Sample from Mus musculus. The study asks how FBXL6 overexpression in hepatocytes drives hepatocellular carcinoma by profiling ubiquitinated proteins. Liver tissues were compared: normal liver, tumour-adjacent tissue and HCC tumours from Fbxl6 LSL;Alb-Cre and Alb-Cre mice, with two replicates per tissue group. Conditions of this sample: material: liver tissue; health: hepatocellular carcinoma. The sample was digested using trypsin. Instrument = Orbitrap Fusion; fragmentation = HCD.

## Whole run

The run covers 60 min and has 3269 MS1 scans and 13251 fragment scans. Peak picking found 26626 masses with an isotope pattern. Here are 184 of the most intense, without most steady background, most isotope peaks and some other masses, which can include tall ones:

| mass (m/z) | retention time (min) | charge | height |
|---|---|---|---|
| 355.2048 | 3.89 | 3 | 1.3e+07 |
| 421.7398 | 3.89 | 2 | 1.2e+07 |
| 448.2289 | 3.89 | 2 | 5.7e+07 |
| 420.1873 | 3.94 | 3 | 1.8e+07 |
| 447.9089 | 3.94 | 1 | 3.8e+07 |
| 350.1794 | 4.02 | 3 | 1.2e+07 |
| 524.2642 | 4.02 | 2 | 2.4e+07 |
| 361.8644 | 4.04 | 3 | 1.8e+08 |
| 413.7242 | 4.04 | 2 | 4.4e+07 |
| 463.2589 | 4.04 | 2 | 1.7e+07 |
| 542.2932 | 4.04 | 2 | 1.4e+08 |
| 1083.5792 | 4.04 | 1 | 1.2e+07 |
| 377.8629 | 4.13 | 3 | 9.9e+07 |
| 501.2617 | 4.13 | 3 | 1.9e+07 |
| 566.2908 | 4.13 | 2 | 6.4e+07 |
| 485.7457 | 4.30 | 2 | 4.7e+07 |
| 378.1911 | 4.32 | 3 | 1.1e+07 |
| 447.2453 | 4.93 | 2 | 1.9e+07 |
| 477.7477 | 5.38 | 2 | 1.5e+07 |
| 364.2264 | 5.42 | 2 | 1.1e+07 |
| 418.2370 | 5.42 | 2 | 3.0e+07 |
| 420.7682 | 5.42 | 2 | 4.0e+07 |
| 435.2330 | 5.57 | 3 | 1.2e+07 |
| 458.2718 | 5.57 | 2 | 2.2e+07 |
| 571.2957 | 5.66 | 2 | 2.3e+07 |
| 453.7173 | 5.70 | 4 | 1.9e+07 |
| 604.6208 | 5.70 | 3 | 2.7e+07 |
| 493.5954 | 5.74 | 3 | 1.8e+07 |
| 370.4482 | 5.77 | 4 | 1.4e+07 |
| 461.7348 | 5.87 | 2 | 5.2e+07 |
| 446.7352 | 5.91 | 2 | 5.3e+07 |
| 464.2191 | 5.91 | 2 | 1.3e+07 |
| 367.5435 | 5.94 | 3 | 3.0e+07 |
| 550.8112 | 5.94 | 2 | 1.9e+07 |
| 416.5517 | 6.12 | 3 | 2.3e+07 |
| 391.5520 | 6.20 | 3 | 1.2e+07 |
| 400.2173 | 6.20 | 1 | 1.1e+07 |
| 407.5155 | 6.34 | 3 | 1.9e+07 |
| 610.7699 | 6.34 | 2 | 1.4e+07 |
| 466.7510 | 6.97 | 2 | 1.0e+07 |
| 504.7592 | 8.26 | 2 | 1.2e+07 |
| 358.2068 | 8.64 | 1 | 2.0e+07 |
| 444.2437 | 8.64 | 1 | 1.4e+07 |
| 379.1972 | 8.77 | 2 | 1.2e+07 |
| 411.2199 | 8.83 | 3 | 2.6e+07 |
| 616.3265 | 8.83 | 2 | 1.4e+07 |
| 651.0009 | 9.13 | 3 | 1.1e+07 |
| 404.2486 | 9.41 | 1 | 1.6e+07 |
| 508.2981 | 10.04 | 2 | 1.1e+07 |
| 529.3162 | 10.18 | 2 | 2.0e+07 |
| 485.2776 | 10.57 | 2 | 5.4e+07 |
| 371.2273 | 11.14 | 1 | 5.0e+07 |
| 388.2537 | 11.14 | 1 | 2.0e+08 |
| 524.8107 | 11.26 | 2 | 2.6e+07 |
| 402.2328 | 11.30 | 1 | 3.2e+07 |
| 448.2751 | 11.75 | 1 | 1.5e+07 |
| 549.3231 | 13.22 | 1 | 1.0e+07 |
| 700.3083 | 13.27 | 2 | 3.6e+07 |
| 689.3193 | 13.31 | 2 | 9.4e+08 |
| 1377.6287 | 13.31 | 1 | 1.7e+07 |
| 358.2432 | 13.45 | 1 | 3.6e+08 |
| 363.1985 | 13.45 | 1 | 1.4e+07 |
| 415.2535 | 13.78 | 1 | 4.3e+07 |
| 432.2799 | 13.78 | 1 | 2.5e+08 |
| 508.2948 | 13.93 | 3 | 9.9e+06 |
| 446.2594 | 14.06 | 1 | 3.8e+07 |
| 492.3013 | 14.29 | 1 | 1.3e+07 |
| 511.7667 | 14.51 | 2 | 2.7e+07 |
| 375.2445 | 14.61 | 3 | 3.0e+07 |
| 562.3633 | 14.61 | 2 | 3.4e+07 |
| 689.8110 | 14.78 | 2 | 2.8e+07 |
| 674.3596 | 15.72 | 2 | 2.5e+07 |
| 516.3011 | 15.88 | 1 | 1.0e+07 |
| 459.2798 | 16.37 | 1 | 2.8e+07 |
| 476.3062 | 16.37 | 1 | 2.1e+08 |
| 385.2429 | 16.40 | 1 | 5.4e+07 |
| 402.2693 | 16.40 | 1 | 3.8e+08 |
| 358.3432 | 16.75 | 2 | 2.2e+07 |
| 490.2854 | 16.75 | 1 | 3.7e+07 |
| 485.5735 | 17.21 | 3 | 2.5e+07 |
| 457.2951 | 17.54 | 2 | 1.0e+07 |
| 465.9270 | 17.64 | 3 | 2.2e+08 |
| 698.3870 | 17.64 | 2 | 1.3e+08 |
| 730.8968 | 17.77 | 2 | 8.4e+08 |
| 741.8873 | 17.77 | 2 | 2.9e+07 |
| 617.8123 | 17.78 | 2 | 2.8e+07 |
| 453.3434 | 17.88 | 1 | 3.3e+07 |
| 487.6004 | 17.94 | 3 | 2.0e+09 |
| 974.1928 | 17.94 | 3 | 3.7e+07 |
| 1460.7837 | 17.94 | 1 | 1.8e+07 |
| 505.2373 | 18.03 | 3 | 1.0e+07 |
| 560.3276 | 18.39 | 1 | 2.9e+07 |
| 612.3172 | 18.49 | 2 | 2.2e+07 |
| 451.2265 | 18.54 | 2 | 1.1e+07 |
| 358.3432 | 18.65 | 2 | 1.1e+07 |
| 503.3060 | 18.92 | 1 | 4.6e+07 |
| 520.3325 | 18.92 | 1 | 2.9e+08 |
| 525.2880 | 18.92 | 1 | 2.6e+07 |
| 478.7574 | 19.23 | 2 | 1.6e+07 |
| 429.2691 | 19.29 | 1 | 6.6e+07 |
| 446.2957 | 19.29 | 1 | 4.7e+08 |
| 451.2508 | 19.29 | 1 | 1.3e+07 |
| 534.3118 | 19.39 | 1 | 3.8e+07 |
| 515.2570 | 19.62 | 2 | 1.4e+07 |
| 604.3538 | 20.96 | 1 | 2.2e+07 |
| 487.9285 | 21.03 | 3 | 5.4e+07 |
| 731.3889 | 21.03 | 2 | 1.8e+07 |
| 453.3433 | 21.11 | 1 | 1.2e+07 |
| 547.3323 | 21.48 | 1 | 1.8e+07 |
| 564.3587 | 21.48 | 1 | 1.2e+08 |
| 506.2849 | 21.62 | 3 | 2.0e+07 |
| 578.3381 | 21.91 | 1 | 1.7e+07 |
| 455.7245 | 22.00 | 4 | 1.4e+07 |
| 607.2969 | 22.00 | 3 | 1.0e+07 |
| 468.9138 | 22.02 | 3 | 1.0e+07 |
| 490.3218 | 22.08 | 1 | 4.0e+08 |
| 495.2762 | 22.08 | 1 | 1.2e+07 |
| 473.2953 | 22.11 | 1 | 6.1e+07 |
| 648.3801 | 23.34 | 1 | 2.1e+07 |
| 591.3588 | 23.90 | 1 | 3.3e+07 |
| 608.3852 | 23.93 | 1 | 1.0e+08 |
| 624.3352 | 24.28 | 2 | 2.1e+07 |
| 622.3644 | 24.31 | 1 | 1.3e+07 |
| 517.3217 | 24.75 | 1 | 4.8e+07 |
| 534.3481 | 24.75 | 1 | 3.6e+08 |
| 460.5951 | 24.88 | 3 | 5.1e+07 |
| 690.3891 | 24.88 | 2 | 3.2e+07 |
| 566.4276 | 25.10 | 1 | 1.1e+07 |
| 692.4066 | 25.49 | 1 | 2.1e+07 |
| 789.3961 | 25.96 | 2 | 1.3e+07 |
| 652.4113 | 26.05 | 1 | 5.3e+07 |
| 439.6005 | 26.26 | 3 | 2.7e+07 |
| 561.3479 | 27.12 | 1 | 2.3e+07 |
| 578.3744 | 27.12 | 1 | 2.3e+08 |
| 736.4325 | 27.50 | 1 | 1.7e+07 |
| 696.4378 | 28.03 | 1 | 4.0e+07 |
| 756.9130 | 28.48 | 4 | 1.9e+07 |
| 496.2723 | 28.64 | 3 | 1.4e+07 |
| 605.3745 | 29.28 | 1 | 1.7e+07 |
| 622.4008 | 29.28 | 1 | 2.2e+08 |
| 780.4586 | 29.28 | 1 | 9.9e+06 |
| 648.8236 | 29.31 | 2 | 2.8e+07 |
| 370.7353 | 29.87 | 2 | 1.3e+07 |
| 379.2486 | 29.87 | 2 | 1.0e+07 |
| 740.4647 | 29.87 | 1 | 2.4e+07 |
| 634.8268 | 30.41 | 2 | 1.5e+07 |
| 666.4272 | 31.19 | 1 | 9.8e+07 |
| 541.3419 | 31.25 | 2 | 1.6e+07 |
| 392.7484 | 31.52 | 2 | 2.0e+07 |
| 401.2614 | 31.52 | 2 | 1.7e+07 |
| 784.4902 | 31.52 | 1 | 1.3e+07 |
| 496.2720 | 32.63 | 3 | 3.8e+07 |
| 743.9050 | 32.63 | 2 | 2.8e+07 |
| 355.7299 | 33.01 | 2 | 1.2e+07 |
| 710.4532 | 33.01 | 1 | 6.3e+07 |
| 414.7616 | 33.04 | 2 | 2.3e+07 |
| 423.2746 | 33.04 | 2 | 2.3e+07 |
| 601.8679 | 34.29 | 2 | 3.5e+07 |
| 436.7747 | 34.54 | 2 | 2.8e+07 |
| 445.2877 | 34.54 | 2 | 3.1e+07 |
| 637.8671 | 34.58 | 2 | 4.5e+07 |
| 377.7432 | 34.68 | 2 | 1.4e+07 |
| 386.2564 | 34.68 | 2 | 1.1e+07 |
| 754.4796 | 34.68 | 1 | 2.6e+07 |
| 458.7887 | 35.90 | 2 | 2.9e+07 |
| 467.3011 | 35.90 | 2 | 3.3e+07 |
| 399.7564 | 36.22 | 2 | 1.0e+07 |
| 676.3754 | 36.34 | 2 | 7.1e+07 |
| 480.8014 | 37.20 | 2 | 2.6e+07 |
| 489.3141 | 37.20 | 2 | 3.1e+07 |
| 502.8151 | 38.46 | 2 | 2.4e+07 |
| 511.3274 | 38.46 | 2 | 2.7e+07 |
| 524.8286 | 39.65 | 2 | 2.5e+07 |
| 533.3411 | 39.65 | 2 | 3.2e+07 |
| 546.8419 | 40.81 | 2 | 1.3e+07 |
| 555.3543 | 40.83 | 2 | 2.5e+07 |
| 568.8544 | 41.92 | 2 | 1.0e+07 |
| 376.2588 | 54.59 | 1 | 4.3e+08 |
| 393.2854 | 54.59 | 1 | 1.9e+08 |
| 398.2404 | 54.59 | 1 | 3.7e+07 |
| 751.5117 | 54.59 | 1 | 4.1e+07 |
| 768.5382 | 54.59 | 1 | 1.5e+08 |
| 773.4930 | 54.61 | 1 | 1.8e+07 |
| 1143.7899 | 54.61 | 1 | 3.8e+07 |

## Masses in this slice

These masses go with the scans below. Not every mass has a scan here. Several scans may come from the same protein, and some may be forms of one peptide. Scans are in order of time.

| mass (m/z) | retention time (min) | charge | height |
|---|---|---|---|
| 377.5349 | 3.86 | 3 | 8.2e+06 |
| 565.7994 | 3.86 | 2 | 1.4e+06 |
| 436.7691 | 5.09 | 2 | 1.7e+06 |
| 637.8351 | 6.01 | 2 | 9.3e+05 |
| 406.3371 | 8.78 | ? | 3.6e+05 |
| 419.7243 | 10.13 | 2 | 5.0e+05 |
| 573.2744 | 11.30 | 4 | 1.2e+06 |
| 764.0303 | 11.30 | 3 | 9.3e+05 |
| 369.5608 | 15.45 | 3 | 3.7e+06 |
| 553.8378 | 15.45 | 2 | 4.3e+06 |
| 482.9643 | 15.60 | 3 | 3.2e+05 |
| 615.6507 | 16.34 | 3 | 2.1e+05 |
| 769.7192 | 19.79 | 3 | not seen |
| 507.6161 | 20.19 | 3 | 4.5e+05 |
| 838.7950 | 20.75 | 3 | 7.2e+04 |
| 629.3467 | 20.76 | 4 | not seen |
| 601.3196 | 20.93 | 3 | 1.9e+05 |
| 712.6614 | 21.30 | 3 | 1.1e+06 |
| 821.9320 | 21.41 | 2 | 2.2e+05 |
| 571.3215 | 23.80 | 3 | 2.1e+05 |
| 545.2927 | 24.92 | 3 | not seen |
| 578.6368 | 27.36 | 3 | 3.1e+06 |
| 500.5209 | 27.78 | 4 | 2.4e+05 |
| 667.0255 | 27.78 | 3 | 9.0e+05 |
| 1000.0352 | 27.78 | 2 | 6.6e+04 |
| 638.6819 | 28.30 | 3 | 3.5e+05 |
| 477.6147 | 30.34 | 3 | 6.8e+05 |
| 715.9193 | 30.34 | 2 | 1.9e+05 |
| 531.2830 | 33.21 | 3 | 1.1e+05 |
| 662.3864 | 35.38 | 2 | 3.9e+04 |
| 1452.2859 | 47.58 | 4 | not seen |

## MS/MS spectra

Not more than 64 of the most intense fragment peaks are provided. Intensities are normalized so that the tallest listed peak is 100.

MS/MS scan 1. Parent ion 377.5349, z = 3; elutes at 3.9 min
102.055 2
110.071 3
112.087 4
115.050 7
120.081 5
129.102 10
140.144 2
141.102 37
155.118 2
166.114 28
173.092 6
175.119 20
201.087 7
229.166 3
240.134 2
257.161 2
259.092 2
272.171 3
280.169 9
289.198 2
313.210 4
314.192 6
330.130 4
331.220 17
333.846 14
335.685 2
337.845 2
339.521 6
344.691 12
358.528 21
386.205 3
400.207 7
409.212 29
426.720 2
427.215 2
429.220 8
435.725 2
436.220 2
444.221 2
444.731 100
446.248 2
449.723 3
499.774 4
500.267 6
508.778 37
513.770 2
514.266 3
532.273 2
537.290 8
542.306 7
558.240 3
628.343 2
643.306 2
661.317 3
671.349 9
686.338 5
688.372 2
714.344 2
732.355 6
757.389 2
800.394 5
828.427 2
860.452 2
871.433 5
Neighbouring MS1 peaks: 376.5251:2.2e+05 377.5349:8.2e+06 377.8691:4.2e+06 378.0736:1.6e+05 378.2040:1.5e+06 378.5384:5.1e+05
Candidates:
  K(+114.04)AEELDRR	99%
From: Secretory carrier-associated membrane protein 3 (Scamp3, O35609)
Assigned peaks: 102.055 imm. E; 112.087 imm. R-NH3; 166.114 y(2)++; 173.092 internal AE-CO; 175.119 y(1)+; 201.087 internal AE; 259.092 internal EE; 280.169 y(4)++; 313.210 y(2)-H2O+; 314.192 y(2)-NH3+; 330.130 internal AEE; 331.220 y(2)+; 335.685 y(5)-H2O++; 344.691 y(5)++; 400.207 y(6)-H2O++; 409.212 y(6)++; 429.220 y(3)-NH3+; 435.725 y(7)-H2O++; 436.220 y(7)-NH3++; 444.731 y(7)++; 446.248 y(3)+; 514.266 internal ELDR; 542.306 y(4)-NH3+; 671.349 y(5)-NH3+; 688.372 y(5)+; 871.433 y(7)-NH3+

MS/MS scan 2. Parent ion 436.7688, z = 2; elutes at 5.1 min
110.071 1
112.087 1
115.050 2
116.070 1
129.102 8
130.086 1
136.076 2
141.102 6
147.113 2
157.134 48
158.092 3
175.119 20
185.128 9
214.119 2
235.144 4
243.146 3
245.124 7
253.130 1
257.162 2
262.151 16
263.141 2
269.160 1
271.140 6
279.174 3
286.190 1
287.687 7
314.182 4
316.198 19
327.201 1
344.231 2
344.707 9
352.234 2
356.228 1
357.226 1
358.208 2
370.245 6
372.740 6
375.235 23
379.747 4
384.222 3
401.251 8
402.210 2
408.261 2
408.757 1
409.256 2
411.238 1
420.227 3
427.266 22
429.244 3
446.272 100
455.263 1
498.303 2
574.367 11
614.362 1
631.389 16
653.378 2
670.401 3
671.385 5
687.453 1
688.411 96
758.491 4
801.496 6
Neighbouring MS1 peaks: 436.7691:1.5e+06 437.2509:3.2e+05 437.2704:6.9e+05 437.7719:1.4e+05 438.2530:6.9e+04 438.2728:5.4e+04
Candidates:
  ALK(+114.04)AISR	99%
From: Isoform 2 of 17-beta-hydroxysteroid dehydrogenase 13 (Hsd17b13, Q8VCR2-2)
Assigned peaks: 112.087 imm. R-NH3; 157.134 a(2)+; 158.092 y(1)-NH3+; 175.119 y(1)+; 185.128 b(2)+; 245.124 y(2)-NH3+; 262.151 y(2)+; 286.190 internal K(+114.04)A-CO; 314.182 internal K(+114.04)A; 344.707 y(5)++; 356.228 internal LK(+114.04); 357.226 y(3)-H2O+; 358.208 y(3)-NH3+; 375.235 y(3)+; 401.251 y(6)++; 409.256 b(3)-H2O+; 427.266 b(3)+; 429.244 y(4)-NH3+; 446.272 y(4)+; 498.303 b(4)+; 670.401 y(5)-H2O+; 671.385 y(5)-NH3+; 688.411 y(5)+; 801.496 y(6)+

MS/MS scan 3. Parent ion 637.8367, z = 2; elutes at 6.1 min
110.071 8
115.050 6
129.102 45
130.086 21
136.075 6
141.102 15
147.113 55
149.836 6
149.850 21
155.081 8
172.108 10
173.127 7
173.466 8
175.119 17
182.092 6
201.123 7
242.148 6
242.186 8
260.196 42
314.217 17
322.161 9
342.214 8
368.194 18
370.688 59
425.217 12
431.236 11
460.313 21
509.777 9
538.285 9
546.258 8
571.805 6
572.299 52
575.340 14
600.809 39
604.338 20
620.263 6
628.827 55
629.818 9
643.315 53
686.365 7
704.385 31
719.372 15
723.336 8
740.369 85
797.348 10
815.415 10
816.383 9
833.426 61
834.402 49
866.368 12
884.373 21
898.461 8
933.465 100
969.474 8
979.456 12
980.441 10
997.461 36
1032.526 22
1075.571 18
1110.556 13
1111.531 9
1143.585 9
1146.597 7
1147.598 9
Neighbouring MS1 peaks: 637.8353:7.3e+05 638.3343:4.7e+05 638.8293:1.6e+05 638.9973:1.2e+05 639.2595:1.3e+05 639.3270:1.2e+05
Candidates:
  QAK(+114.04)EEDSIIK	90%
From: Solute carrier family 22, member 30 (Slc22a30, Q96LX3)
Assigned peaks: 129.102 y(1)-H2O+; 130.086 y(1)-NH3+; 147.113 y(1)+; 172.108 a(2)+; 182.092 b(2)-H2O+; 242.186 y(2)-H2O+; 260.196 y(2)+; 425.217 b(3)-NH3+; 460.313 y(4)+; 538.285 y(8)++; 575.340 y(5)+; 628.827 parent-H2O++; 686.365 y(6)-H2O+; 704.385 y(6)+; 797.348 b(6)-H2O+; 815.415 y(7)-H2O+; 833.426 y(7)+; 884.373 b(7)-H2O+; 997.461 b(8)-H2O+; 1075.571 y(8)+; 1111.531 b(9)-NH3+; 1146.597 y(9)+; 1147.598 y(9)+ isotope

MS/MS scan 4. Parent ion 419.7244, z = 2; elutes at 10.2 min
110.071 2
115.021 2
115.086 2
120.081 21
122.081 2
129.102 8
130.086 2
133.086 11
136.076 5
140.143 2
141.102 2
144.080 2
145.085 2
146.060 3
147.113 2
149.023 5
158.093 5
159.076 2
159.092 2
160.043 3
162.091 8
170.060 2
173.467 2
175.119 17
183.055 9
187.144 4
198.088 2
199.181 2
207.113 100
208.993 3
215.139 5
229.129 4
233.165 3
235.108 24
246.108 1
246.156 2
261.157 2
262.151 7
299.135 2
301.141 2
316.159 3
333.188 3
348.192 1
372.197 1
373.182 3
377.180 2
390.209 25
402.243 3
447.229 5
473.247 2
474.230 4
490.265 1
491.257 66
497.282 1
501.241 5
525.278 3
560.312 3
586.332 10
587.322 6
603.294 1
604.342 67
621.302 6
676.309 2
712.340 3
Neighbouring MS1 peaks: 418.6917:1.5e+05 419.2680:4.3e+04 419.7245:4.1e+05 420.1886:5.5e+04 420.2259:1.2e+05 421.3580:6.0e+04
Candidates:
  SFLTGSAR	99%
From: UDP-glucuronosyltransferase 1A9 (Ugt1a9, Q62452)
Assigned peaks: 120.081 imm. F; 158.093 y(1)-NH3+; 159.076 internal TG; 175.119 y(1)+; 187.144 internal LT-CO; 207.113 a(2)+; 215.139 internal LT; 229.129 y(2)-NH3+; 233.165 internal FL-CO; 235.108 b(2)+; 246.108 internal TGS; 246.156 y(2)+; 261.157 internal FL; 316.159 y(3)-NH3+; 333.188 y(3)+; 348.192 b(3)+; 372.197 y(4)-H2O+; 373.182 y(4)-NH3+; 390.209 y(4)+; 473.247 y(5)-H2O+; 474.230 y(5)-NH3+; 491.257 y(5)+; 586.332 y(6)-H2O+; 604.342 y(6)+

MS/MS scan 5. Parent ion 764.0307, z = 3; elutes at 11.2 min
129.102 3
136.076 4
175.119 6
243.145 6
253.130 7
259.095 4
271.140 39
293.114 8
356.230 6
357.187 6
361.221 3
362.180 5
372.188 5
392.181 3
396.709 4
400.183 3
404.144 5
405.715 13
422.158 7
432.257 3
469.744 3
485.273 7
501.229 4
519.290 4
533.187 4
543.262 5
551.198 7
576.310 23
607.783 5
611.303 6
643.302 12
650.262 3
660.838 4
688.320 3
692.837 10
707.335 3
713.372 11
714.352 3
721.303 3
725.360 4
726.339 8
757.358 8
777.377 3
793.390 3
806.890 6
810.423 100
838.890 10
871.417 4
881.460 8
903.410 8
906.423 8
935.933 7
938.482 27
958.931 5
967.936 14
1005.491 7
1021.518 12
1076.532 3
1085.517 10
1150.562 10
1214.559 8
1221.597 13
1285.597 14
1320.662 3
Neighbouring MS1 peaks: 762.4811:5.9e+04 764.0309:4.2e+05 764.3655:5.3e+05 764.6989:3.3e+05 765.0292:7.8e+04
Candidates:
  IK(+114.04)EEYEVAEM(+15.99)GAPHGSASVR	99%
From: Interferon-induced transmembrane protein 3 (Ifitm3, Q9CQW9)
Assigned peaks: 136.076 imm. Y; 175.119 y(1)+; 259.095 internal EE; 293.114 internal EY; 356.230 b(2)+; 357.187 y(7)++; 361.221 y(3)+; 372.188 internal K(+114.04)E; 392.181 internal YEV; 396.709 y(8)-H2O++; 404.144 internal EEY-H2O; 405.715 y(8)++; 422.158 internal EEY; 432.257 y(4)+; 469.744 y(10)++; 485.273 b(3)+; 501.229 internal K(+114.04)EE; 519.290 y(5)+; 543.262 y(11)++; 551.198 internal EEYE; 576.310 y(6)+; 607.783 y(12)++; 611.303 y(13)-CH4SO++; 643.302 y(13)++; 660.838 y(14)-CH4SO++; 692.837 y(14)++; 713.372 y(7)+; 725.360 y(15)-CH4SO++; 726.339 y(19)+++; 757.358 y(15)++; 777.377 b(5)+; 793.390 y(8)-NH3+; 806.890 y(16)-CH4SO++; 810.423 y(8)+; 838.890 y(16)++; 871.417 y(17)-CH4SO++; 881.460 y(9)+; 903.410 y(17)++; 906.423 b(6)+; 935.933 y(18)-CH4SO++; 938.482 y(10)+; 958.931 y(18)-H2O++; 967.936 y(18)++; 1005.491 b(7)+; 1021.518 y(11)-CH4SO+; 1076.532 b(8)+; 1085.517 y(11)+; 1150.562 y(12)-CH4SO+; 1214.559 y(12)+; 1221.597 y(13)-CH4SO+; 1285.597 y(13)+; 1320.662 y(14)-CH4SO+

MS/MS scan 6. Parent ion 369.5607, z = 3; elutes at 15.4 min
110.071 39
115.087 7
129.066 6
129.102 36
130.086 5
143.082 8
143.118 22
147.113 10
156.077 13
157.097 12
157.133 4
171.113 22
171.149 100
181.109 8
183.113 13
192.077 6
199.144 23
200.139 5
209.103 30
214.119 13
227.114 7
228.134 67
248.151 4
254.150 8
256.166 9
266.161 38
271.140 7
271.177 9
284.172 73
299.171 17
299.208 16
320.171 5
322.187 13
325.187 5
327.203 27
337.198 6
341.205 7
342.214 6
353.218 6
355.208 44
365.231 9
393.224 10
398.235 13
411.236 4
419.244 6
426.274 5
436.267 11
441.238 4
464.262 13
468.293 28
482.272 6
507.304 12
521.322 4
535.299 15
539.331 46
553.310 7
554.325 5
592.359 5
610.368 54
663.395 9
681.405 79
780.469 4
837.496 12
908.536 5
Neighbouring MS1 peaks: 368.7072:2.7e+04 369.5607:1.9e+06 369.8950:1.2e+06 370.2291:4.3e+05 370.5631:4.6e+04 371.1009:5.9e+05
Candidates:
  VVAGVAAALAHK	99%
From: Beta-globin (Hbb-bs, A8DUK4)
Assigned peaks: 110.071 imm. H; 115.087 internal AA-CO; 129.066 internal AG; 129.102 y(1)-H2O+; 130.086 y(1)-NH3+; 143.082 internal AA; 143.118 internal VA-CO; 147.113 y(1)+; 157.097 internal GV; 171.113 internal VA; 171.149 a(2)+; 181.109 internal AH-CO; 199.144 b(2)+; 209.103 internal AH; 214.119 internal AAA; 228.134 internal VAG; 256.166 internal AAL; 266.161 y(2)-H2O+; 284.172 y(2)+; 299.171 internal AGVA; 299.208 a(4)+; 322.187 internal LAH; 327.203 b(4)+; 337.198 y(3)-H2O+; 341.205 y(7)++; 355.208 y(3)+; 393.224 internal ALAH; 426.274 b(5)+; 468.293 y(4)+; 539.331 y(5)+; 610.368 y(6)+; 681.405 y(7)+; 780.469 y(8)+; 837.496 y(9)+; 908.536 y(10)+

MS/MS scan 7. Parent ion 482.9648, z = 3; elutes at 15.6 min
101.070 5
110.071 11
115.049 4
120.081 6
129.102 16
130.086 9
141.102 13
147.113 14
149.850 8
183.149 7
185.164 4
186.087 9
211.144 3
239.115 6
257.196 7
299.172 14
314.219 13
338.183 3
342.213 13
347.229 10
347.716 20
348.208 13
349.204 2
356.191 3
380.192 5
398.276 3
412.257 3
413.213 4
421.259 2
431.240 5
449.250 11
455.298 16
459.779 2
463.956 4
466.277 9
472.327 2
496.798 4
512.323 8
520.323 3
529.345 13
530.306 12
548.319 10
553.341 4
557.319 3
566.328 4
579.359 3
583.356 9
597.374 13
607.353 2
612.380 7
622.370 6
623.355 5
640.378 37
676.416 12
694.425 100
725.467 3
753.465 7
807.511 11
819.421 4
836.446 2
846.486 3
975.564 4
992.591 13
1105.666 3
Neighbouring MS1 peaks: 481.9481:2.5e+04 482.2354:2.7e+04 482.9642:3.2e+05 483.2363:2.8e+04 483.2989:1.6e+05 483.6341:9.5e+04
Candidates:
  K(+114.04)VIGQLPLHTVK	99%
From: E3 ubiquitin-protein ligase RNF149 (Rnf149, Q3U2C5)
Assigned peaks: 101.070 imm. Q; 110.071 imm. H; 129.102 y(1)-H2O+; 130.086 y(1)-NH3+; 147.113 y(1)+; 183.149 internal LP-CO; 186.087 internal GQ; 211.144 internal LP; 239.115 internal HT; 299.172 internal IGQ; 314.219 a(2)+; 338.183 internal HTV; 342.213 b(2)+; 347.229 y(3)+; 347.716 y(6)++; 412.257 internal IGQL; 449.250 internal PLHT; 455.298 b(3)+; 459.779 y(8)-NH3++; 466.277 y(4)-H2O+; 496.798 y(9)++; 512.323 b(4)+; 548.319 internal PLHTV; 553.341 y(10)++; 579.359 y(5)-H2O+; 597.374 y(5)+; 612.380 a(5)+; 622.370 b(5)-H2O+; 623.355 b(5)-NH3+; 640.378 b(5)+; 676.416 y(6)-H2O+; 694.425 y(6)+; 725.467 a(6)+; 753.465 b(6)+; 807.511 y(7)+; 975.564 y(9)-NH3+; 992.591 y(9)+; 1105.666 y(10)+

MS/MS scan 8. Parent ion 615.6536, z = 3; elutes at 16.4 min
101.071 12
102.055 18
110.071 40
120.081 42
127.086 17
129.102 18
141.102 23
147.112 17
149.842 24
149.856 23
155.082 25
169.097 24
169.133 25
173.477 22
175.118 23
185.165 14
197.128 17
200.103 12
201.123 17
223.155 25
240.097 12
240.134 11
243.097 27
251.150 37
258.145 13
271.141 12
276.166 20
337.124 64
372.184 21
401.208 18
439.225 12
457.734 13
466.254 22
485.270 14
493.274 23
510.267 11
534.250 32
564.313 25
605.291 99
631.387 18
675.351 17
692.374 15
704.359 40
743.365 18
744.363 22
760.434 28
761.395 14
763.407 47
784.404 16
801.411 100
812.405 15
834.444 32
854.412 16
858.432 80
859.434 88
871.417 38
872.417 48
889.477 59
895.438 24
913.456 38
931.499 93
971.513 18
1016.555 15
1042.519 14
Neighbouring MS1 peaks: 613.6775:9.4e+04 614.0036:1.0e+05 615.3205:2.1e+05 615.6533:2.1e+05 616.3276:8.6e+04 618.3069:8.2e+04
Candidates:
  HLGK(+114.04)DFTPAAQAAFQK at M+1	99%
From: Beta-globin (Hbb-bs, A8DUK4) (or a close relative)
Assigned peaks: 101.071 imm. Q; 110.071 imm. H; 120.081 imm. F; 129.102 y(1)-H2O+; 147.112 y(1)+; 223.155 a(2)+; 240.134 internal PAA; 251.150 b(2)+; 258.145 y(2)-NH3+; 271.141 internal AAQ; 457.734 y(9)-NH3++; 466.254 y(9)++; 493.274 y(4)+; 510.267 internal PAAQAA; 564.313 y(5)+; 675.351 y(6)-NH3+; 692.374 y(6)+; 763.407 y(7)+; 812.405 b(6)+; 834.444 y(8)+; 895.438 b(7)-H2O+; 913.456 b(7)+; 931.499 y(9)+

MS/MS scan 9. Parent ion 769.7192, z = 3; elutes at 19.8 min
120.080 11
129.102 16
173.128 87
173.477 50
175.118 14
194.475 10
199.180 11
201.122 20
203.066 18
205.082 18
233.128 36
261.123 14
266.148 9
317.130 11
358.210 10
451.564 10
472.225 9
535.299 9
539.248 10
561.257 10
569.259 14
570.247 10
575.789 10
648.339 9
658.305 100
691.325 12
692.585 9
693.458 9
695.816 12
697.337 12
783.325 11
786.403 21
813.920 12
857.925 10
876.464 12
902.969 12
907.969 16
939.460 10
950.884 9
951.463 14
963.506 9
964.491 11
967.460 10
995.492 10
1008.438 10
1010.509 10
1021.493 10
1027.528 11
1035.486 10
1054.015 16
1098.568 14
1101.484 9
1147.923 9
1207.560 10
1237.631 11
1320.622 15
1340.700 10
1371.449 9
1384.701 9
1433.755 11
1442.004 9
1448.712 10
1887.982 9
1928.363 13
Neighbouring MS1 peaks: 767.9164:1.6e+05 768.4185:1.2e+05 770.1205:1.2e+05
Candidates:
  SLPYGTAM(+15.99)EK(+114.04)AQLKPPATSDA at M+1	85%
From: Integrin alpha-5 (Itga5, P11688)
Assigned peaks: 173.128 a(2)+; 201.122 b(2)+; 205.082 y(2)+; 266.148 internal PPA; 561.257 y(6)+; 569.259 internal PPATSD; 658.305 y(7)+; 695.816 b(12)-NH3++; 786.403 y(8)+; 1010.509 y(10)-NH3+; 1027.528 y(10)+; 1098.568 y(11)+; 1340.700 y(12)+

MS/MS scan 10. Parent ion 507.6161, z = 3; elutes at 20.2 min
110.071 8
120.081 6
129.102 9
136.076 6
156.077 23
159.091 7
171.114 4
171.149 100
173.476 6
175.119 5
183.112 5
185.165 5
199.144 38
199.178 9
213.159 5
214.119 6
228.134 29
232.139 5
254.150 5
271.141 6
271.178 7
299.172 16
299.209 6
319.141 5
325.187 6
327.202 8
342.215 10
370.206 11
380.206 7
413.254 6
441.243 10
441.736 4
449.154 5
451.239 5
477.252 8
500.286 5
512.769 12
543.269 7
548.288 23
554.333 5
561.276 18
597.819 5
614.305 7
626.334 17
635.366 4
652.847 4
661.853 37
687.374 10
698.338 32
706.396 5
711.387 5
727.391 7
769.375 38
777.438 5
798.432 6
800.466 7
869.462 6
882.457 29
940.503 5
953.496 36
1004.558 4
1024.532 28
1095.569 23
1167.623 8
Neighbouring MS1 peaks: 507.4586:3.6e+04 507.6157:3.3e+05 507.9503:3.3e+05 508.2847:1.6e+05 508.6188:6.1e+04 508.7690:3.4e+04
Against scan 6, the neutral mass is about 414.17 Da heavier. Shared peaks include scan 6's b(2)+ and b(4)+. Shifted by that mass: that scan's y(1)+ to 561.276 (y(3)+ here), y(2)+ to 698.338 (y(4)+ here), y(3)+ to 769.375 (y(5)+ here), y(4)+ to 882.457 (y(6)+ here), y(5)+ to 953.496 (y(7)+ here).
Candidates:
  VVAGVAAALAHK(+114.04)YH	99%
From: Beta-globin (Hbb-bs, A8DUK4)
Assigned peaks: 110.071 imm. H; 136.076 imm. Y; 156.077 y(1)+; 171.114 internal VA; 171.149 a(2)+; 199.144 b(2)+; 214.119 internal AAA; 228.134 internal VAG; 299.172 internal AGVA; 299.209 a(4)+; 319.141 y(2)+; 327.202 b(4)+; 380.206 internal HK(+114.04); 441.736 y(6)++; 451.239 internal AHK(+114.04); 477.252 y(7)++; 512.769 y(8)++; 543.269 y(3)-H2O+; 548.288 y(9)++; 561.276 y(3)+; 597.819 y(10)++; 614.305 internal AHK(+114.04)Y; 626.334 y(11)++; 661.853 y(12)++; 698.338 y(4)+; 711.387 y(13)++; 769.375 y(5)+; 882.457 y(6)+; 953.496 y(7)+; 1024.532 y(8)+; 1095.569 y(9)+

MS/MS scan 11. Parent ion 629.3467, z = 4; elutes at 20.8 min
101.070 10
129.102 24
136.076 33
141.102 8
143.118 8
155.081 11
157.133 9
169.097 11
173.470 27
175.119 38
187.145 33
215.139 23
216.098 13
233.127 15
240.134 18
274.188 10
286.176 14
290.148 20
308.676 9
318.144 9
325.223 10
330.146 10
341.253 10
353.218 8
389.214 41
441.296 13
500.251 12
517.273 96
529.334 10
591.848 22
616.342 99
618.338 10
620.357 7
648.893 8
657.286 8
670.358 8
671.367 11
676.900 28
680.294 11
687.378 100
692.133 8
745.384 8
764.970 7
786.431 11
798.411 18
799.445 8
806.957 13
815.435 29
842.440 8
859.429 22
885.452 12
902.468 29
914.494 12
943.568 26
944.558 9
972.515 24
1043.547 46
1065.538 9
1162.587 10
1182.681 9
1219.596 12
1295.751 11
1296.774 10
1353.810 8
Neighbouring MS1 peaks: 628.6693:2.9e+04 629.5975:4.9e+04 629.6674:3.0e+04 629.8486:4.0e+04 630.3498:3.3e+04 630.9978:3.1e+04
Candidates:
  KVISTTK(+114.04)APAAIGPYSQAVQVDR	99%
From: 2-iminobutanoate/2-iminopropanoate deaminase (Rida, P52760)
Assigned peaks: 101.070 imm. Q; 136.076 imm. Y; 141.102 internal AP-CO; 155.081 internal GP; 169.097 internal AP; 175.119 y(1)+; 216.098 internal SQ; 240.134 internal APA; 290.148 y(2)+; 308.676 y(5)++; 318.144 internal GPY; 341.253 b(3)+; 353.218 internal PAAI; 389.214 y(3)+; 500.251 y(4)-NH3+; 517.273 y(4)+; 529.334 b(5)+; 591.848 b(11)++; 616.342 y(5)+; 670.358 y(6)-NH3+; 676.900 b(13)++; 687.378 y(6)+; 798.411 y(7)-NH3+; 806.957 b(15)++; 815.435 y(7)+; 885.452 y(8)-NH3+; 902.468 y(8)+; 914.494 b(17)++; 943.568 b(8)+; 1065.538 y(9)+; 1162.587 y(10)+; 1182.681 b(11)+; 1219.596 y(11)+; 1295.751 b(12)+

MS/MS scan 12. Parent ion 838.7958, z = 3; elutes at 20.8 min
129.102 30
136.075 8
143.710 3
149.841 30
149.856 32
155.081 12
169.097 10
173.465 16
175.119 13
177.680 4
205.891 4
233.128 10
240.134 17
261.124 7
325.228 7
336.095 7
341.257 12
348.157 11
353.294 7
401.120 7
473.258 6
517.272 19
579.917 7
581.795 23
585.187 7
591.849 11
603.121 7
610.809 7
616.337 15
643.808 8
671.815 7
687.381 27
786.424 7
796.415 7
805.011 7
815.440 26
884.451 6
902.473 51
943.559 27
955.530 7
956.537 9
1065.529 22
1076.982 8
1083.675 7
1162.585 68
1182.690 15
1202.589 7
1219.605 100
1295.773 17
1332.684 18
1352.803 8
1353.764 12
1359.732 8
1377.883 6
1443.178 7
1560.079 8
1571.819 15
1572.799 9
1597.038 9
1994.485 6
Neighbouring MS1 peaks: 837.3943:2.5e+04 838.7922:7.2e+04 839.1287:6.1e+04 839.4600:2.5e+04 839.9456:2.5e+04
The same neutral mass as scan 11, at another charge and at about the same time. The peaks in common include that scan's y(4)+, y(5)+, y(6)+, y(7)+, y(8)+, y(9)+, y(10)+ and y(11)+.
Candidates:
  KVISTTK(+114.04)APAAIGPYSQAVQVDR	99%
From: 2-iminobutanoate/2-iminopropanoate deaminase (Rida, P52760)
Assigned peaks: 136.075 imm. Y; 155.081 internal GP; 169.097 internal AP; 175.119 y(1)+; 233.128 internal PY-CO; 240.134 internal APA; 261.124 internal PY; 341.257 b(3)+; 348.157 internal PYS; 517.272 y(4)+; 581.795 y(10)++; 591.849 b(11)++; 616.337 y(5)+; 687.381 y(6)+; 786.424 y(15)++; 815.440 y(7)+; 884.451 y(8)-H2O+; 902.473 y(8)+; 943.559 b(8)+; 1065.529 y(9)+; 1162.585 y(10)+; 1182.690 b(11)+; 1202.589 y(11)-NH3+; 1219.605 y(11)+; 1295.773 b(12)+; 1332.684 y(12)+; 1352.803 b(13)+; 1571.819 y(15)+

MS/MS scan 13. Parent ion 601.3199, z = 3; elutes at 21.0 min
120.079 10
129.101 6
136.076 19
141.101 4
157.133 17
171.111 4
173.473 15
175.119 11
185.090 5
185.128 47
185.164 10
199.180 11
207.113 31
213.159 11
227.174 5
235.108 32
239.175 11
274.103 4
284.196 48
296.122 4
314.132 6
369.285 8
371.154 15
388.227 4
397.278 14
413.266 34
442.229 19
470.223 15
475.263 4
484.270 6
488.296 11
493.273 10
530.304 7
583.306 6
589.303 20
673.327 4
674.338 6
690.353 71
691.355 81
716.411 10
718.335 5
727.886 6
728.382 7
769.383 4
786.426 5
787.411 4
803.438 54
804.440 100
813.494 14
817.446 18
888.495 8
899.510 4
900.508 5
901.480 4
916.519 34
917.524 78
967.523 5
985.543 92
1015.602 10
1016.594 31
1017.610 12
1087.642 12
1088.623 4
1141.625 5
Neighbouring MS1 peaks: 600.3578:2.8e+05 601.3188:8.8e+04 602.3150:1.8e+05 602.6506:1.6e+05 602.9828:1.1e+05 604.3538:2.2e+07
Candidates:
  AYLPSEGVPATDIAK(+114.04)R	99%
From: E3 ubiquitin-protein ligase RNF125 (Rnf125, Q9D9R0)
Assigned peaks: 136.076 imm. Y; 175.119 y(1)+; 207.113 a(2)+; 235.108 b(2)+; 274.103 internal SEG; 371.154 internal PSEG; 470.223 internal PSEGV; 484.270 y(8)-H2O++; 488.296 y(3)+; 493.273 y(8)++; 716.411 y(5)+; 718.335 b(7)+; 727.886 y(13)++; 728.382 y(13)++ isotope; 817.446 y(6)+; 888.495 y(7)+; 901.480 parent++; 967.523 y(8)-H2O+; 985.543 y(8)+; 1141.625 y(10)+
Likely also present: LAVLITNSNVR (2+, m/z 600.36): 185.128 b(2)+; 284.196 b(3)+; 397.278 b(4)+; 475.263 y(4)+; 589.303 y(5)+; 690.353 y(6)+; 803.438 y(7)+; 916.519 y(8)+

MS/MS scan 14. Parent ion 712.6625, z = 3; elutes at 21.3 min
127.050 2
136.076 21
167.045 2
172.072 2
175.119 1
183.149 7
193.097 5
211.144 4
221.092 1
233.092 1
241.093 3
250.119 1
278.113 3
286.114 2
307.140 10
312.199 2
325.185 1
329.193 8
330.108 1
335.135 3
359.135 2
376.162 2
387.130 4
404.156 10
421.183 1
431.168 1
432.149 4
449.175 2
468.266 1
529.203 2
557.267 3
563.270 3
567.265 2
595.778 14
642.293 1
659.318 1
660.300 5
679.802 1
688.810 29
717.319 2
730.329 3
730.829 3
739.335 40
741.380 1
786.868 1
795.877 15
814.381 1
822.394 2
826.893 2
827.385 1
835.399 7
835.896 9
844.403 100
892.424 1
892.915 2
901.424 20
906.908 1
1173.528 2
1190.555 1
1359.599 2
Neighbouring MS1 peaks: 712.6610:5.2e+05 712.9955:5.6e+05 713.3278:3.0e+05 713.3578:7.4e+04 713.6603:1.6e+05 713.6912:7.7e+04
Candidates:
  GGGYNPLTGEGGGTC(+57.02)SWRPGR	99%
From: Selenoprotein S (Selenos, Q9BCZ4)
Assigned peaks: 136.076 imm. Y; 172.072 b(3)+; 175.119 y(1)+; 183.149 internal PL-CO; 193.097 internal GY-CO; 211.144 internal PL; 221.092 internal GY; 250.119 internal YN-CO; 278.113 internal YN; 307.140 a(4)+; 325.185 internal NPL; 329.193 y(3)+; 335.135 b(4)+; 421.183 a(5)+; 431.168 b(5)-H2O+; 432.149 b(5)-NH3+; 449.175 b(5)+; 468.266 y(4)-NH3+; 529.203 b(6)-NH3+; 567.265 y(10)++; 595.778 y(11)++; 642.293 b(7)-NH3+; 659.318 b(7)+; 660.300 y(12)++; 679.802 y(13)-H2O++; 688.810 y(13)++; 730.329 y(14)-H2O++; 730.829 y(14)-H2O++ isotope; 739.335 y(14)++; 741.380 y(6)-NH3+; 786.868 y(15)-H2O++; 795.877 y(15)++; 835.399 y(16)-H2O++; 835.896 y(16)-NH3++; 844.403 y(16)++; 892.424 y(17)-H2O++; 892.915 y(17)-NH3++; 901.424 y(17)++; 1173.528 y(11)-NH3+; 1190.555 y(11)+; 1359.599 y(13)-NH3+

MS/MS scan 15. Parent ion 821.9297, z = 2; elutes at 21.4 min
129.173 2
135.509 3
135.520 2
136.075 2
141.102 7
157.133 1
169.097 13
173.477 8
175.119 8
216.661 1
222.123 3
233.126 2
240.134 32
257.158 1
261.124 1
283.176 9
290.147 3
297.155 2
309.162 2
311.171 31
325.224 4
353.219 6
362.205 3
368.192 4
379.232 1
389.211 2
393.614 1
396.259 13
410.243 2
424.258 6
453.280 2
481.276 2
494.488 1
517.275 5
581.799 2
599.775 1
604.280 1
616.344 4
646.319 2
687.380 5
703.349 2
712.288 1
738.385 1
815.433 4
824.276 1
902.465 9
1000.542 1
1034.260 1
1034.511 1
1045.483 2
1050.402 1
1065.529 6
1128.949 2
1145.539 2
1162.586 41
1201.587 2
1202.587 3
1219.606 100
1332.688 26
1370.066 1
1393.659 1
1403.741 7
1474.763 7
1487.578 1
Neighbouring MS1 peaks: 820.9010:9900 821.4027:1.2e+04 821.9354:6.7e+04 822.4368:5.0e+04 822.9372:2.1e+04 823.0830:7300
Compared with scan 11, the neutral mass is about 871.51 Da lighter. Shared peaks include scan 11's y(4)+, y(5)+, y(6)+, y(7)+, y(8)+, y(9)+, y(10)+ and y(11)+. Shifted by that mass: that scan's b(11)+ to 311.171 (b(4)+ here).
Candidates:
  APAAIGPYSQAVQVDR	99%
From: 2-iminobutanoate/2-iminopropanoate deaminase (Rida, P52760)
Assigned peaks: 136.075 imm. Y; 141.102 a(2)+; 169.097 b(2)+; 175.119 y(1)+; 222.123 b(3)-H2O+; 233.126 internal PY-CO; 240.134 b(3)+; 261.124 internal PY; 283.176 a(4)+; 290.147 y(2)+; 311.171 b(4)+; 353.219 internal PAAI; 389.211 y(3)+; 396.259 a(5)+; 424.258 b(5)+; 453.280 a(6)+; 481.276 b(6)+; 517.275 y(4)+; 581.799 y(10)++; 616.344 y(5)+; 646.319 internal PYSQAV; 687.380 y(6)+; 815.433 y(7)+; 902.465 y(8)+; 1065.529 y(9)+; 1145.539 y(10)-NH3+; 1162.586 y(10)+; 1201.587 y(11)-H2O+; 1202.587 y(11)-NH3+; 1219.606 y(11)+; 1332.688 y(12)+; 1403.741 y(13)+; 1474.763 y(14)+

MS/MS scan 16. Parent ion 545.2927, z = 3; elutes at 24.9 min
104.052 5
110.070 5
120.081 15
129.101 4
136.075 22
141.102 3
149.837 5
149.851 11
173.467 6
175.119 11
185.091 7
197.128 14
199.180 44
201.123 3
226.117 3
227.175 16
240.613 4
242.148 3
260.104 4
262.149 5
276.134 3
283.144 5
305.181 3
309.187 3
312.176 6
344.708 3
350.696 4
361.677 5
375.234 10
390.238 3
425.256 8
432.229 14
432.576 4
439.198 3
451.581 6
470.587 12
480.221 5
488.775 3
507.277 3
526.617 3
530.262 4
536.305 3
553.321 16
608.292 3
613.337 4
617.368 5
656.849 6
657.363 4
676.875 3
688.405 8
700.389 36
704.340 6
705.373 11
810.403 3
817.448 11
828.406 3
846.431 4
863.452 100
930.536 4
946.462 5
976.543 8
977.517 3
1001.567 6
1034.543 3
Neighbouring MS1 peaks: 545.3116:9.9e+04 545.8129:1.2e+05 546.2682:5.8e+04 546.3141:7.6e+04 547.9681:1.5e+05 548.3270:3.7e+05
Candidates:
  (-17.03)-QLPSSHALEAK(+114.04)LSR	99%
From: Solute carrier family 35 member F5 (Slc35f5, Q8R314)
Assigned peaks: 110.070 imm. H; 175.119 y(1)+; 197.128 a(2)+; 262.149 y(2)+; 309.187 y(4)++; 344.708 y(5)++; 375.234 y(3)+; 470.587 y(12)+++; 480.221 internal PSSHA; 613.337 y(10)++; 617.368 y(4)+; 656.849 y(11)++; 688.405 y(5)+; 704.340 b(7)+; 705.373 y(12)++; 817.448 y(6)+; 930.536 y(7)+; 946.462 b(9)+; 1001.567 y(8)+

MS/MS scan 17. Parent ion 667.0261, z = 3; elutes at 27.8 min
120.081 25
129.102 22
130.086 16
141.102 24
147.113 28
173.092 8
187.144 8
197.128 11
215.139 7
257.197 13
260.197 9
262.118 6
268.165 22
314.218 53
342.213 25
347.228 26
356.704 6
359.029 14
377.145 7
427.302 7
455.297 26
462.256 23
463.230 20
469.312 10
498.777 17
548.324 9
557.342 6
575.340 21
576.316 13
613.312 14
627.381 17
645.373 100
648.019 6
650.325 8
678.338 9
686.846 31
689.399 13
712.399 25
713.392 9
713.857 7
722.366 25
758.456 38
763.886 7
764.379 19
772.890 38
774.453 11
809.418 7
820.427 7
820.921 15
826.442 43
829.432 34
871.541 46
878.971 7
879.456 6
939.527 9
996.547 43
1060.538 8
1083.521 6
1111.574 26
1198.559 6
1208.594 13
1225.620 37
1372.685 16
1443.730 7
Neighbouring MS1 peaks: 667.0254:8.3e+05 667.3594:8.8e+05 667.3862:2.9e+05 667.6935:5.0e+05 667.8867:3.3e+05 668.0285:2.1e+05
Candidates:
  K(+114.04)VITAFNDGLNHLDSLK	99%
From: Beta-globin (Hbb-bs, A8DUK4)
Assigned peaks: 120.081 imm. F; 129.102 y(1)-H2O+; 130.086 y(1)-NH3+; 147.113 y(1)+; 173.092 internal TA; 187.144 internal IT-CO; 197.128 internal IT-H2O; 215.139 internal IT; 260.197 y(2)+; 262.118 internal FN; 314.218 a(2)+; 342.213 b(2)+; 347.228 y(3)+; 356.704 y(6)++; 377.145 internal FND; 427.302 a(3)+; 455.297 b(3)+; 462.256 y(4)+; 498.777 y(9)++; 575.340 y(5)+; 613.312 y(11)++; 627.381 b(5)+; 678.338 y(12)-NH3++; 686.846 y(12)++; 712.399 y(6)+; 713.857 y(13)-NH3++; 722.366 y(13)++; 763.886 y(14)-H2O++; 764.379 y(14)-NH3++; 772.890 y(14)++; 774.453 b(6)+; 809.418 y(7)-NH3+; 820.427 y(15)-H2O++; 820.921 y(15)-NH3++; 826.442 y(7)+; 829.432 y(15)++; 878.971 y(16)++; 939.527 y(8)+; 996.547 y(9)+; 1060.538 b(9)+; 1111.574 y(10)+; 1208.594 y(11)-NH3+; 1225.620 y(11)+; 1372.685 y(12)+; 1443.730 y(13)+

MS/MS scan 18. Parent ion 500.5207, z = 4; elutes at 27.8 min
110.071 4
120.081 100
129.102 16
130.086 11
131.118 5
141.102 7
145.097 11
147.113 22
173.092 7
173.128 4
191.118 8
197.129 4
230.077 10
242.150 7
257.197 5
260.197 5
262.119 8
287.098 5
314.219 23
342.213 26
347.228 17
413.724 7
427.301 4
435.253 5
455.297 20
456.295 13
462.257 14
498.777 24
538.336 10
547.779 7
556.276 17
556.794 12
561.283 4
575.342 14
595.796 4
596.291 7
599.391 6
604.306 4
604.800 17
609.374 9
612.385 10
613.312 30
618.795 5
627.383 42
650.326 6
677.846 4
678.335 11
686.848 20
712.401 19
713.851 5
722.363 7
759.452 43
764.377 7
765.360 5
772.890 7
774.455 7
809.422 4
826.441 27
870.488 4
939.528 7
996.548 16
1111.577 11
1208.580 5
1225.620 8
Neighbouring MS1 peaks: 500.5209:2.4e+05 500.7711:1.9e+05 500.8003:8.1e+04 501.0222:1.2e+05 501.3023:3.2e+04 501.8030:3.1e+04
Same neutral mass as scan 17, in a different charge state and at about the same time. The peaks in common include scan 17's y(9)+, y(9)++, y(10)+, y(11)+, y(11)++, y(12)++, y(13)++ and y(14)++.
Candidates:
  K(+114.04)VITAFNDGLNHLDSLK	99%
From: Beta-globin (Hbb-bs, A8DUK4)
Assigned peaks: 110.071 imm. H; 120.081 imm. F; 129.102 y(1)-H2O+; 130.086 y(1)-NH3+; 145.097 internal TA-CO; 147.113 y(1)+; 173.092 internal TA; 230.077 internal ND; 260.197 y(2)+; 262.119 internal FN; 287.098 internal NDG; 314.219 a(2)+; 342.213 b(2)+; 347.228 y(3)+; 413.724 y(7)++; 427.301 a(3)+; 455.297 b(3)+; 462.257 y(4)+; 498.777 y(9)++; 538.336 b(4)-H2O+; 547.779 y(10)-NH3++; 575.342 y(5)+; 599.391 a(5)+; 604.306 y(11)-H2O++; 604.800 y(11)-NH3++; 609.374 b(5)-H2O+; 613.312 y(11)++; 627.383 b(5)+; 677.846 y(12)-H2O++; 678.335 y(12)-NH3++; 686.848 y(12)++; 712.401 y(6)+; 713.851 y(13)-NH3++; 722.363 y(13)++; 764.377 y(14)-NH3++; 772.890 y(14)++; 774.455 b(6)+; 809.422 y(7)-NH3+; 826.441 y(7)+; 870.488 b(7)-H2O+; 939.528 y(8)+; 996.548 y(9)+; 1111.577 y(10)+; 1225.620 y(11)+

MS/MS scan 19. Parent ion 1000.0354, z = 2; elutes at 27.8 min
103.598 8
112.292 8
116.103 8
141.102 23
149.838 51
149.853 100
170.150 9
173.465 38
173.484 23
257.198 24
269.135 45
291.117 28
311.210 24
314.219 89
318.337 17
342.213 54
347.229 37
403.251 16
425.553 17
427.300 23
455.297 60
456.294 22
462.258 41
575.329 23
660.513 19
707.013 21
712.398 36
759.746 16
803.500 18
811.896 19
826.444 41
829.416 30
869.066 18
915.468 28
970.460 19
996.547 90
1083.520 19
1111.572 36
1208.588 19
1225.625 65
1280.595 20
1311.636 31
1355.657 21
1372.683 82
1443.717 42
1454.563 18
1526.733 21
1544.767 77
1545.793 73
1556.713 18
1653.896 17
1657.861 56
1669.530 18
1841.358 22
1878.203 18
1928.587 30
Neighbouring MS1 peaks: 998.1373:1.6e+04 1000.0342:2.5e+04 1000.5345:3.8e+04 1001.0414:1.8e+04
Same neutral mass as scan 17, at another charge and at about the same time. Recurring here: that scan's y(4)+, y(6)+, y(7)+, y(9)+, y(10)+, y(11)+, y(12)+ and y(13)+.
Candidates:
  K(+114.04)VITAFNDGLNHLDSLK	98%
From: Beta-globin (Hbb-bs, A8DUK4)
Assigned peaks: 314.219 a(2)+; 342.213 b(2)+; 347.229 y(3)+; 427.300 a(3)+; 455.297 b(3)+; 462.258 y(4)+; 712.398 y(6)+; 826.444 y(7)+; 996.547 y(9)+; 1111.572 y(10)+; 1208.588 y(11)-NH3+; 1225.625 y(11)+; 1355.657 y(12)-NH3+; 1372.683 y(12)+; 1443.717 y(13)+; 1544.767 y(14)+; 1657.861 y(15)+

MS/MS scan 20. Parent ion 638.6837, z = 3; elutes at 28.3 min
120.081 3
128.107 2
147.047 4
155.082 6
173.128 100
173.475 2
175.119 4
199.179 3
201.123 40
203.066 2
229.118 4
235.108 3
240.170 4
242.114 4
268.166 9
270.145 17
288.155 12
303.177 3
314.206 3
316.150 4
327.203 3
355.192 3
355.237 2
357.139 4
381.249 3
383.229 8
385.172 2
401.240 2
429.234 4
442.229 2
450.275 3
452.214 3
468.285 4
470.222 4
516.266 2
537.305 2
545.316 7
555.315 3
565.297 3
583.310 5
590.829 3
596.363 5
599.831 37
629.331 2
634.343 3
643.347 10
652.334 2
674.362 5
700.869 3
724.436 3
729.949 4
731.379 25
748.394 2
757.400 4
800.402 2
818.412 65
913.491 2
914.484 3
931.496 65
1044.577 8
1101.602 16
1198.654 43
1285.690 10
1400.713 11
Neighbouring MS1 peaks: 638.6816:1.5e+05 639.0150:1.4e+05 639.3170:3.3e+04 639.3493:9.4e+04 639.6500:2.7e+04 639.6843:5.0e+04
Candidates:
  SISIIDSPGILSGEK(+114.04)QR	99%
From: EH domain-containing protein 4 (Ehd4, Q9EQP2)
Assigned peaks: 155.082 internal PG; 173.128 a(2)+; 175.119 y(1)+; 201.123 b(2)+; 203.066 internal DS; 229.118 internal ID; 242.114 internal SPG; 268.166 internal PGI; 270.145 b(3)-H2O+; 288.155 b(3)+; 303.177 y(2)+; 314.206 internal ISI; 316.150 internal IDS; 357.139 internal DSPG; 381.249 internal PGIL; 383.229 b(4)-H2O+; 401.240 b(4)+; 429.234 internal SIID; 468.285 internal PGILS; 545.316 y(3)+; 590.829 y(10)-H2O++; 599.831 y(10)++; 634.343 y(11)-H2O++; 643.347 y(11)++; 674.362 y(4)+; 731.379 y(5)+; 748.394 y(13)-H2O++; 757.400 y(13)++; 800.402 y(6)-H2O+; 818.412 y(6)+; 913.491 y(7)-H2O+; 931.496 y(7)+; 1044.577 y(8)+; 1101.602 y(9)+; 1198.654 y(10)+; 1285.690 y(11)+; 1400.713 y(12)+

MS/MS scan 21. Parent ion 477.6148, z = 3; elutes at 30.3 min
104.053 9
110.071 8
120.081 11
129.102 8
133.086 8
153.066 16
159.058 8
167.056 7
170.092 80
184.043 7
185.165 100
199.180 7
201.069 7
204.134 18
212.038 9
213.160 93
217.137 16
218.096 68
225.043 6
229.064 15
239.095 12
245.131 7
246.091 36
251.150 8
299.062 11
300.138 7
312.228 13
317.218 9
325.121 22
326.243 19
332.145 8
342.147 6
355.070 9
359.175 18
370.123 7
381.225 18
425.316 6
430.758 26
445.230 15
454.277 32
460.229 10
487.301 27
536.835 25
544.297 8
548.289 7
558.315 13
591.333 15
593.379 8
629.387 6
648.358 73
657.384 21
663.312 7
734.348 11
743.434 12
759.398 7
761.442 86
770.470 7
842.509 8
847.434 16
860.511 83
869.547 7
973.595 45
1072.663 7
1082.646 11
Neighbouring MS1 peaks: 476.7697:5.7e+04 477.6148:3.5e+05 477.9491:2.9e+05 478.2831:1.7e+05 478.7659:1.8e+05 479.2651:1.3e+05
Candidates:
  NMIVIVLGHHLGK	99%
From: Beta-globin (Hbb-bs, A8DUK4)
Assigned peaks: 104.053 imm. M; 110.071 imm. H; 129.102 y(1)-H2O+; 185.165 internal IV-CO; 204.134 y(2)+; 213.160 internal IV; 217.137 internal MI-CO; 218.096 a(2)+; 229.064 b(2)-NH3+; 245.131 internal MI; 246.091 b(2)+; 251.150 internal HL; 312.228 internal VIV; 317.218 y(3)+; 326.243 internal IVI; 332.145 internal GHH; 342.147 b(3)-NH3+; 359.175 b(3)+; 381.225 y(7)++; 425.316 internal IVIV; 430.758 y(8)++; 445.230 internal LGHH; 454.277 y(4)+; 487.301 y(9)++; 536.835 y(10)++; 591.333 y(5)+; 593.379 y(11)++; 648.358 y(6)+; 761.442 y(7)+; 860.511 y(8)+; 973.595 y(9)+; 1072.663 y(10)+

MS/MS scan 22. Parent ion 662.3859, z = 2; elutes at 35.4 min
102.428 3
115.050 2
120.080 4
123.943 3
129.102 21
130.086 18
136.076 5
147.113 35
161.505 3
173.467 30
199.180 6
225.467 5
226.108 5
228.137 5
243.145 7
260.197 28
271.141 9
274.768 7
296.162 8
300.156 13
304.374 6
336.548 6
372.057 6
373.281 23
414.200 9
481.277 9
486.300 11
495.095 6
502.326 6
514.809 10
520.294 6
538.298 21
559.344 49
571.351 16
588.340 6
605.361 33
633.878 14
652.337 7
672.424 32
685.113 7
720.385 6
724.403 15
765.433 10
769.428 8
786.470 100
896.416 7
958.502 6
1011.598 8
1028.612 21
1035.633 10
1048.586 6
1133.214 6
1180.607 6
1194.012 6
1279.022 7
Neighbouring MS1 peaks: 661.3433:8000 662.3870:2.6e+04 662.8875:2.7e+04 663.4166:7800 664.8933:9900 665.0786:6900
Candidates:
  (-17.03)-QALK(+114.04)NLGEILK	99%
From: 2-iminobutanoate/2-iminopropanoate deaminase (Rida, P52760)
Assigned peaks: 129.102 y(1)-H2O+; 130.086 y(1)-NH3+; 147.113 y(1)+; 260.197 y(2)+; 296.162 b(3)+; 300.156 internal LGE; 373.281 y(3)+; 414.200 internal NLGE; 502.326 y(4)+; 514.809 y(8)++; 520.294 b(4)-H2O+; 538.298 b(4)+; 559.344 y(5)+; 571.351 y(9)++; 652.337 b(5)+; 672.424 y(6)+; 765.433 b(6)+; 786.470 y(7)+; 1028.612 y(8)+

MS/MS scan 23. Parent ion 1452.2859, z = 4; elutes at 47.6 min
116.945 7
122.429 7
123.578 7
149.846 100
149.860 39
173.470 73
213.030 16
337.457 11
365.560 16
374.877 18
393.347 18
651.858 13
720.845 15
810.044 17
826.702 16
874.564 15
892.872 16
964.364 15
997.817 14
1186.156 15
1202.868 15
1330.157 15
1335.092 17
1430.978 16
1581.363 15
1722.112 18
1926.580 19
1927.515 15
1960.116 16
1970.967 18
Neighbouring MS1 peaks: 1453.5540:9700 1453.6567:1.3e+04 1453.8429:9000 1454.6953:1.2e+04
Candidates: no reliable match

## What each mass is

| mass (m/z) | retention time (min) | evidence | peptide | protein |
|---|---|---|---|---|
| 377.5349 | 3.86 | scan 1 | K(+114.04)AEELDRR | Scamp3 |
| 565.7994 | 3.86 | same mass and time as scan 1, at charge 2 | K(+114.04)AEELDRR | Scamp3 |
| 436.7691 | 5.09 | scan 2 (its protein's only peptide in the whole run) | ALK(+114.04)AISR | Hsd17b13 (rests on one peptide) |
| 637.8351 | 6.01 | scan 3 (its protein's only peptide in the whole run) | QAK(+114.04)EEDSIIK | Slc22a30 (rests on one peptide) |
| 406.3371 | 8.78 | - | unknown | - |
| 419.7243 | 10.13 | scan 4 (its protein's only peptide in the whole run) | SFLTGSAR | Ugt1a9 (rests on one peptide) |
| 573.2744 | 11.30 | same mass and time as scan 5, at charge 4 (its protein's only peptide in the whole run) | IK(+114.04)EEYEVAEM(+15.99)GAPHGSASVR | Ifitm3 (rests on one peptide) |
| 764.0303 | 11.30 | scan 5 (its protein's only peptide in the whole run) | IK(+114.04)EEYEVAEM(+15.99)GAPHGSASVR | Ifitm3 (rests on one peptide) |
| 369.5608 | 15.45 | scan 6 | VVAGVAAALAHK | Hbb-bs |
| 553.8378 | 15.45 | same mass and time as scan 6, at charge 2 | VVAGVAAALAHK | Hbb-bs |
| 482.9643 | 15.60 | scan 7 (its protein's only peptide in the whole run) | K(+114.04)VIGQLPLHTVK | Rnf149 (rests on one peptide) |
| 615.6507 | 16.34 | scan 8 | HLGK(+114.04)DFTPAAQAAFQK at M+1 | Hbb-bs (or a close relative) |
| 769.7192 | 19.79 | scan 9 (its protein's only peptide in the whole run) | SLPYGTAM(+15.99)EK(+114.04)AQLKPPATSDA at M+1 | Itga5 (rests on one peptide) |
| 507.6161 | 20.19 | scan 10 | VVAGVAAALAHK(+114.04)YH | Hbb-bs |
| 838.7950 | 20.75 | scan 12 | KVISTTK(+114.04)APAAIGPYSQAVQVDR | Rida |
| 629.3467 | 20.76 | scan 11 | KVISTTK(+114.04)APAAIGPYSQAVQVDR | Rida |
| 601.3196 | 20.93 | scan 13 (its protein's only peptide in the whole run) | AYLPSEGVPATDIAK(+114.04)R | Rnf125 (rests on one peptide) |
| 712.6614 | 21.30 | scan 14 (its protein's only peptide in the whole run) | GGGYNPLTGEGGGTC(+57.02)SWRPGR | Selenos (rests on one peptide) |
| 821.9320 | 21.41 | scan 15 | APAAIGPYSQAVQVDR | Rida |
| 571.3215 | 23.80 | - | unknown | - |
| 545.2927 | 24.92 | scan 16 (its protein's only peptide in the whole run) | (-17.03)-QLPSSHALEAK(+114.04)LSR | Slc35f5 (rests on one peptide) |
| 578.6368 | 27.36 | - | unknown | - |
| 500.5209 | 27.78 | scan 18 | K(+114.04)VITAFNDGLNHLDSLK | Hbb-bs |
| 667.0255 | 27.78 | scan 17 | K(+114.04)VITAFNDGLNHLDSLK | Hbb-bs |
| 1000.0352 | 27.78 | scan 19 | K(+114.04)VITAFNDGLNHLDSLK | Hbb-bs |
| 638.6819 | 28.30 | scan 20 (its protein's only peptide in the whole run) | SISIIDSPGILSGEK(+114.04)QR | Ehd4 (rests on one peptide) |
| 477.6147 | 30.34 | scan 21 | NMIVIVLGHHLGK | Hbb-bs |
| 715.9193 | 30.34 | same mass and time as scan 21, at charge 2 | NMIVIVLGHHLGK | Hbb-bs |
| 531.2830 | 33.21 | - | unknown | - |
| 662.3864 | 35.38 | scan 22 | (-17.03)-QALK(+114.04)NLGEILK | Rida |
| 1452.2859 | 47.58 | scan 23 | unknown | - |

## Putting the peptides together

- Scans 6, 8, 10, 17, 18, 19 and 21: 5 peptides of Beta-globin (Hbb-bs, A8DUK4). These scans cover residues 67-83 and 109-147 of its 147 residues. 1 of the peptides could also come from a close relative.
- Scans 11, 12, 15 and 22: 3 peptides of 2-iminobutanoate/2-iminopropanoate deaminase (Rida, P52760). These scans cover residues 7-29 and 57-67 of its 135 residues.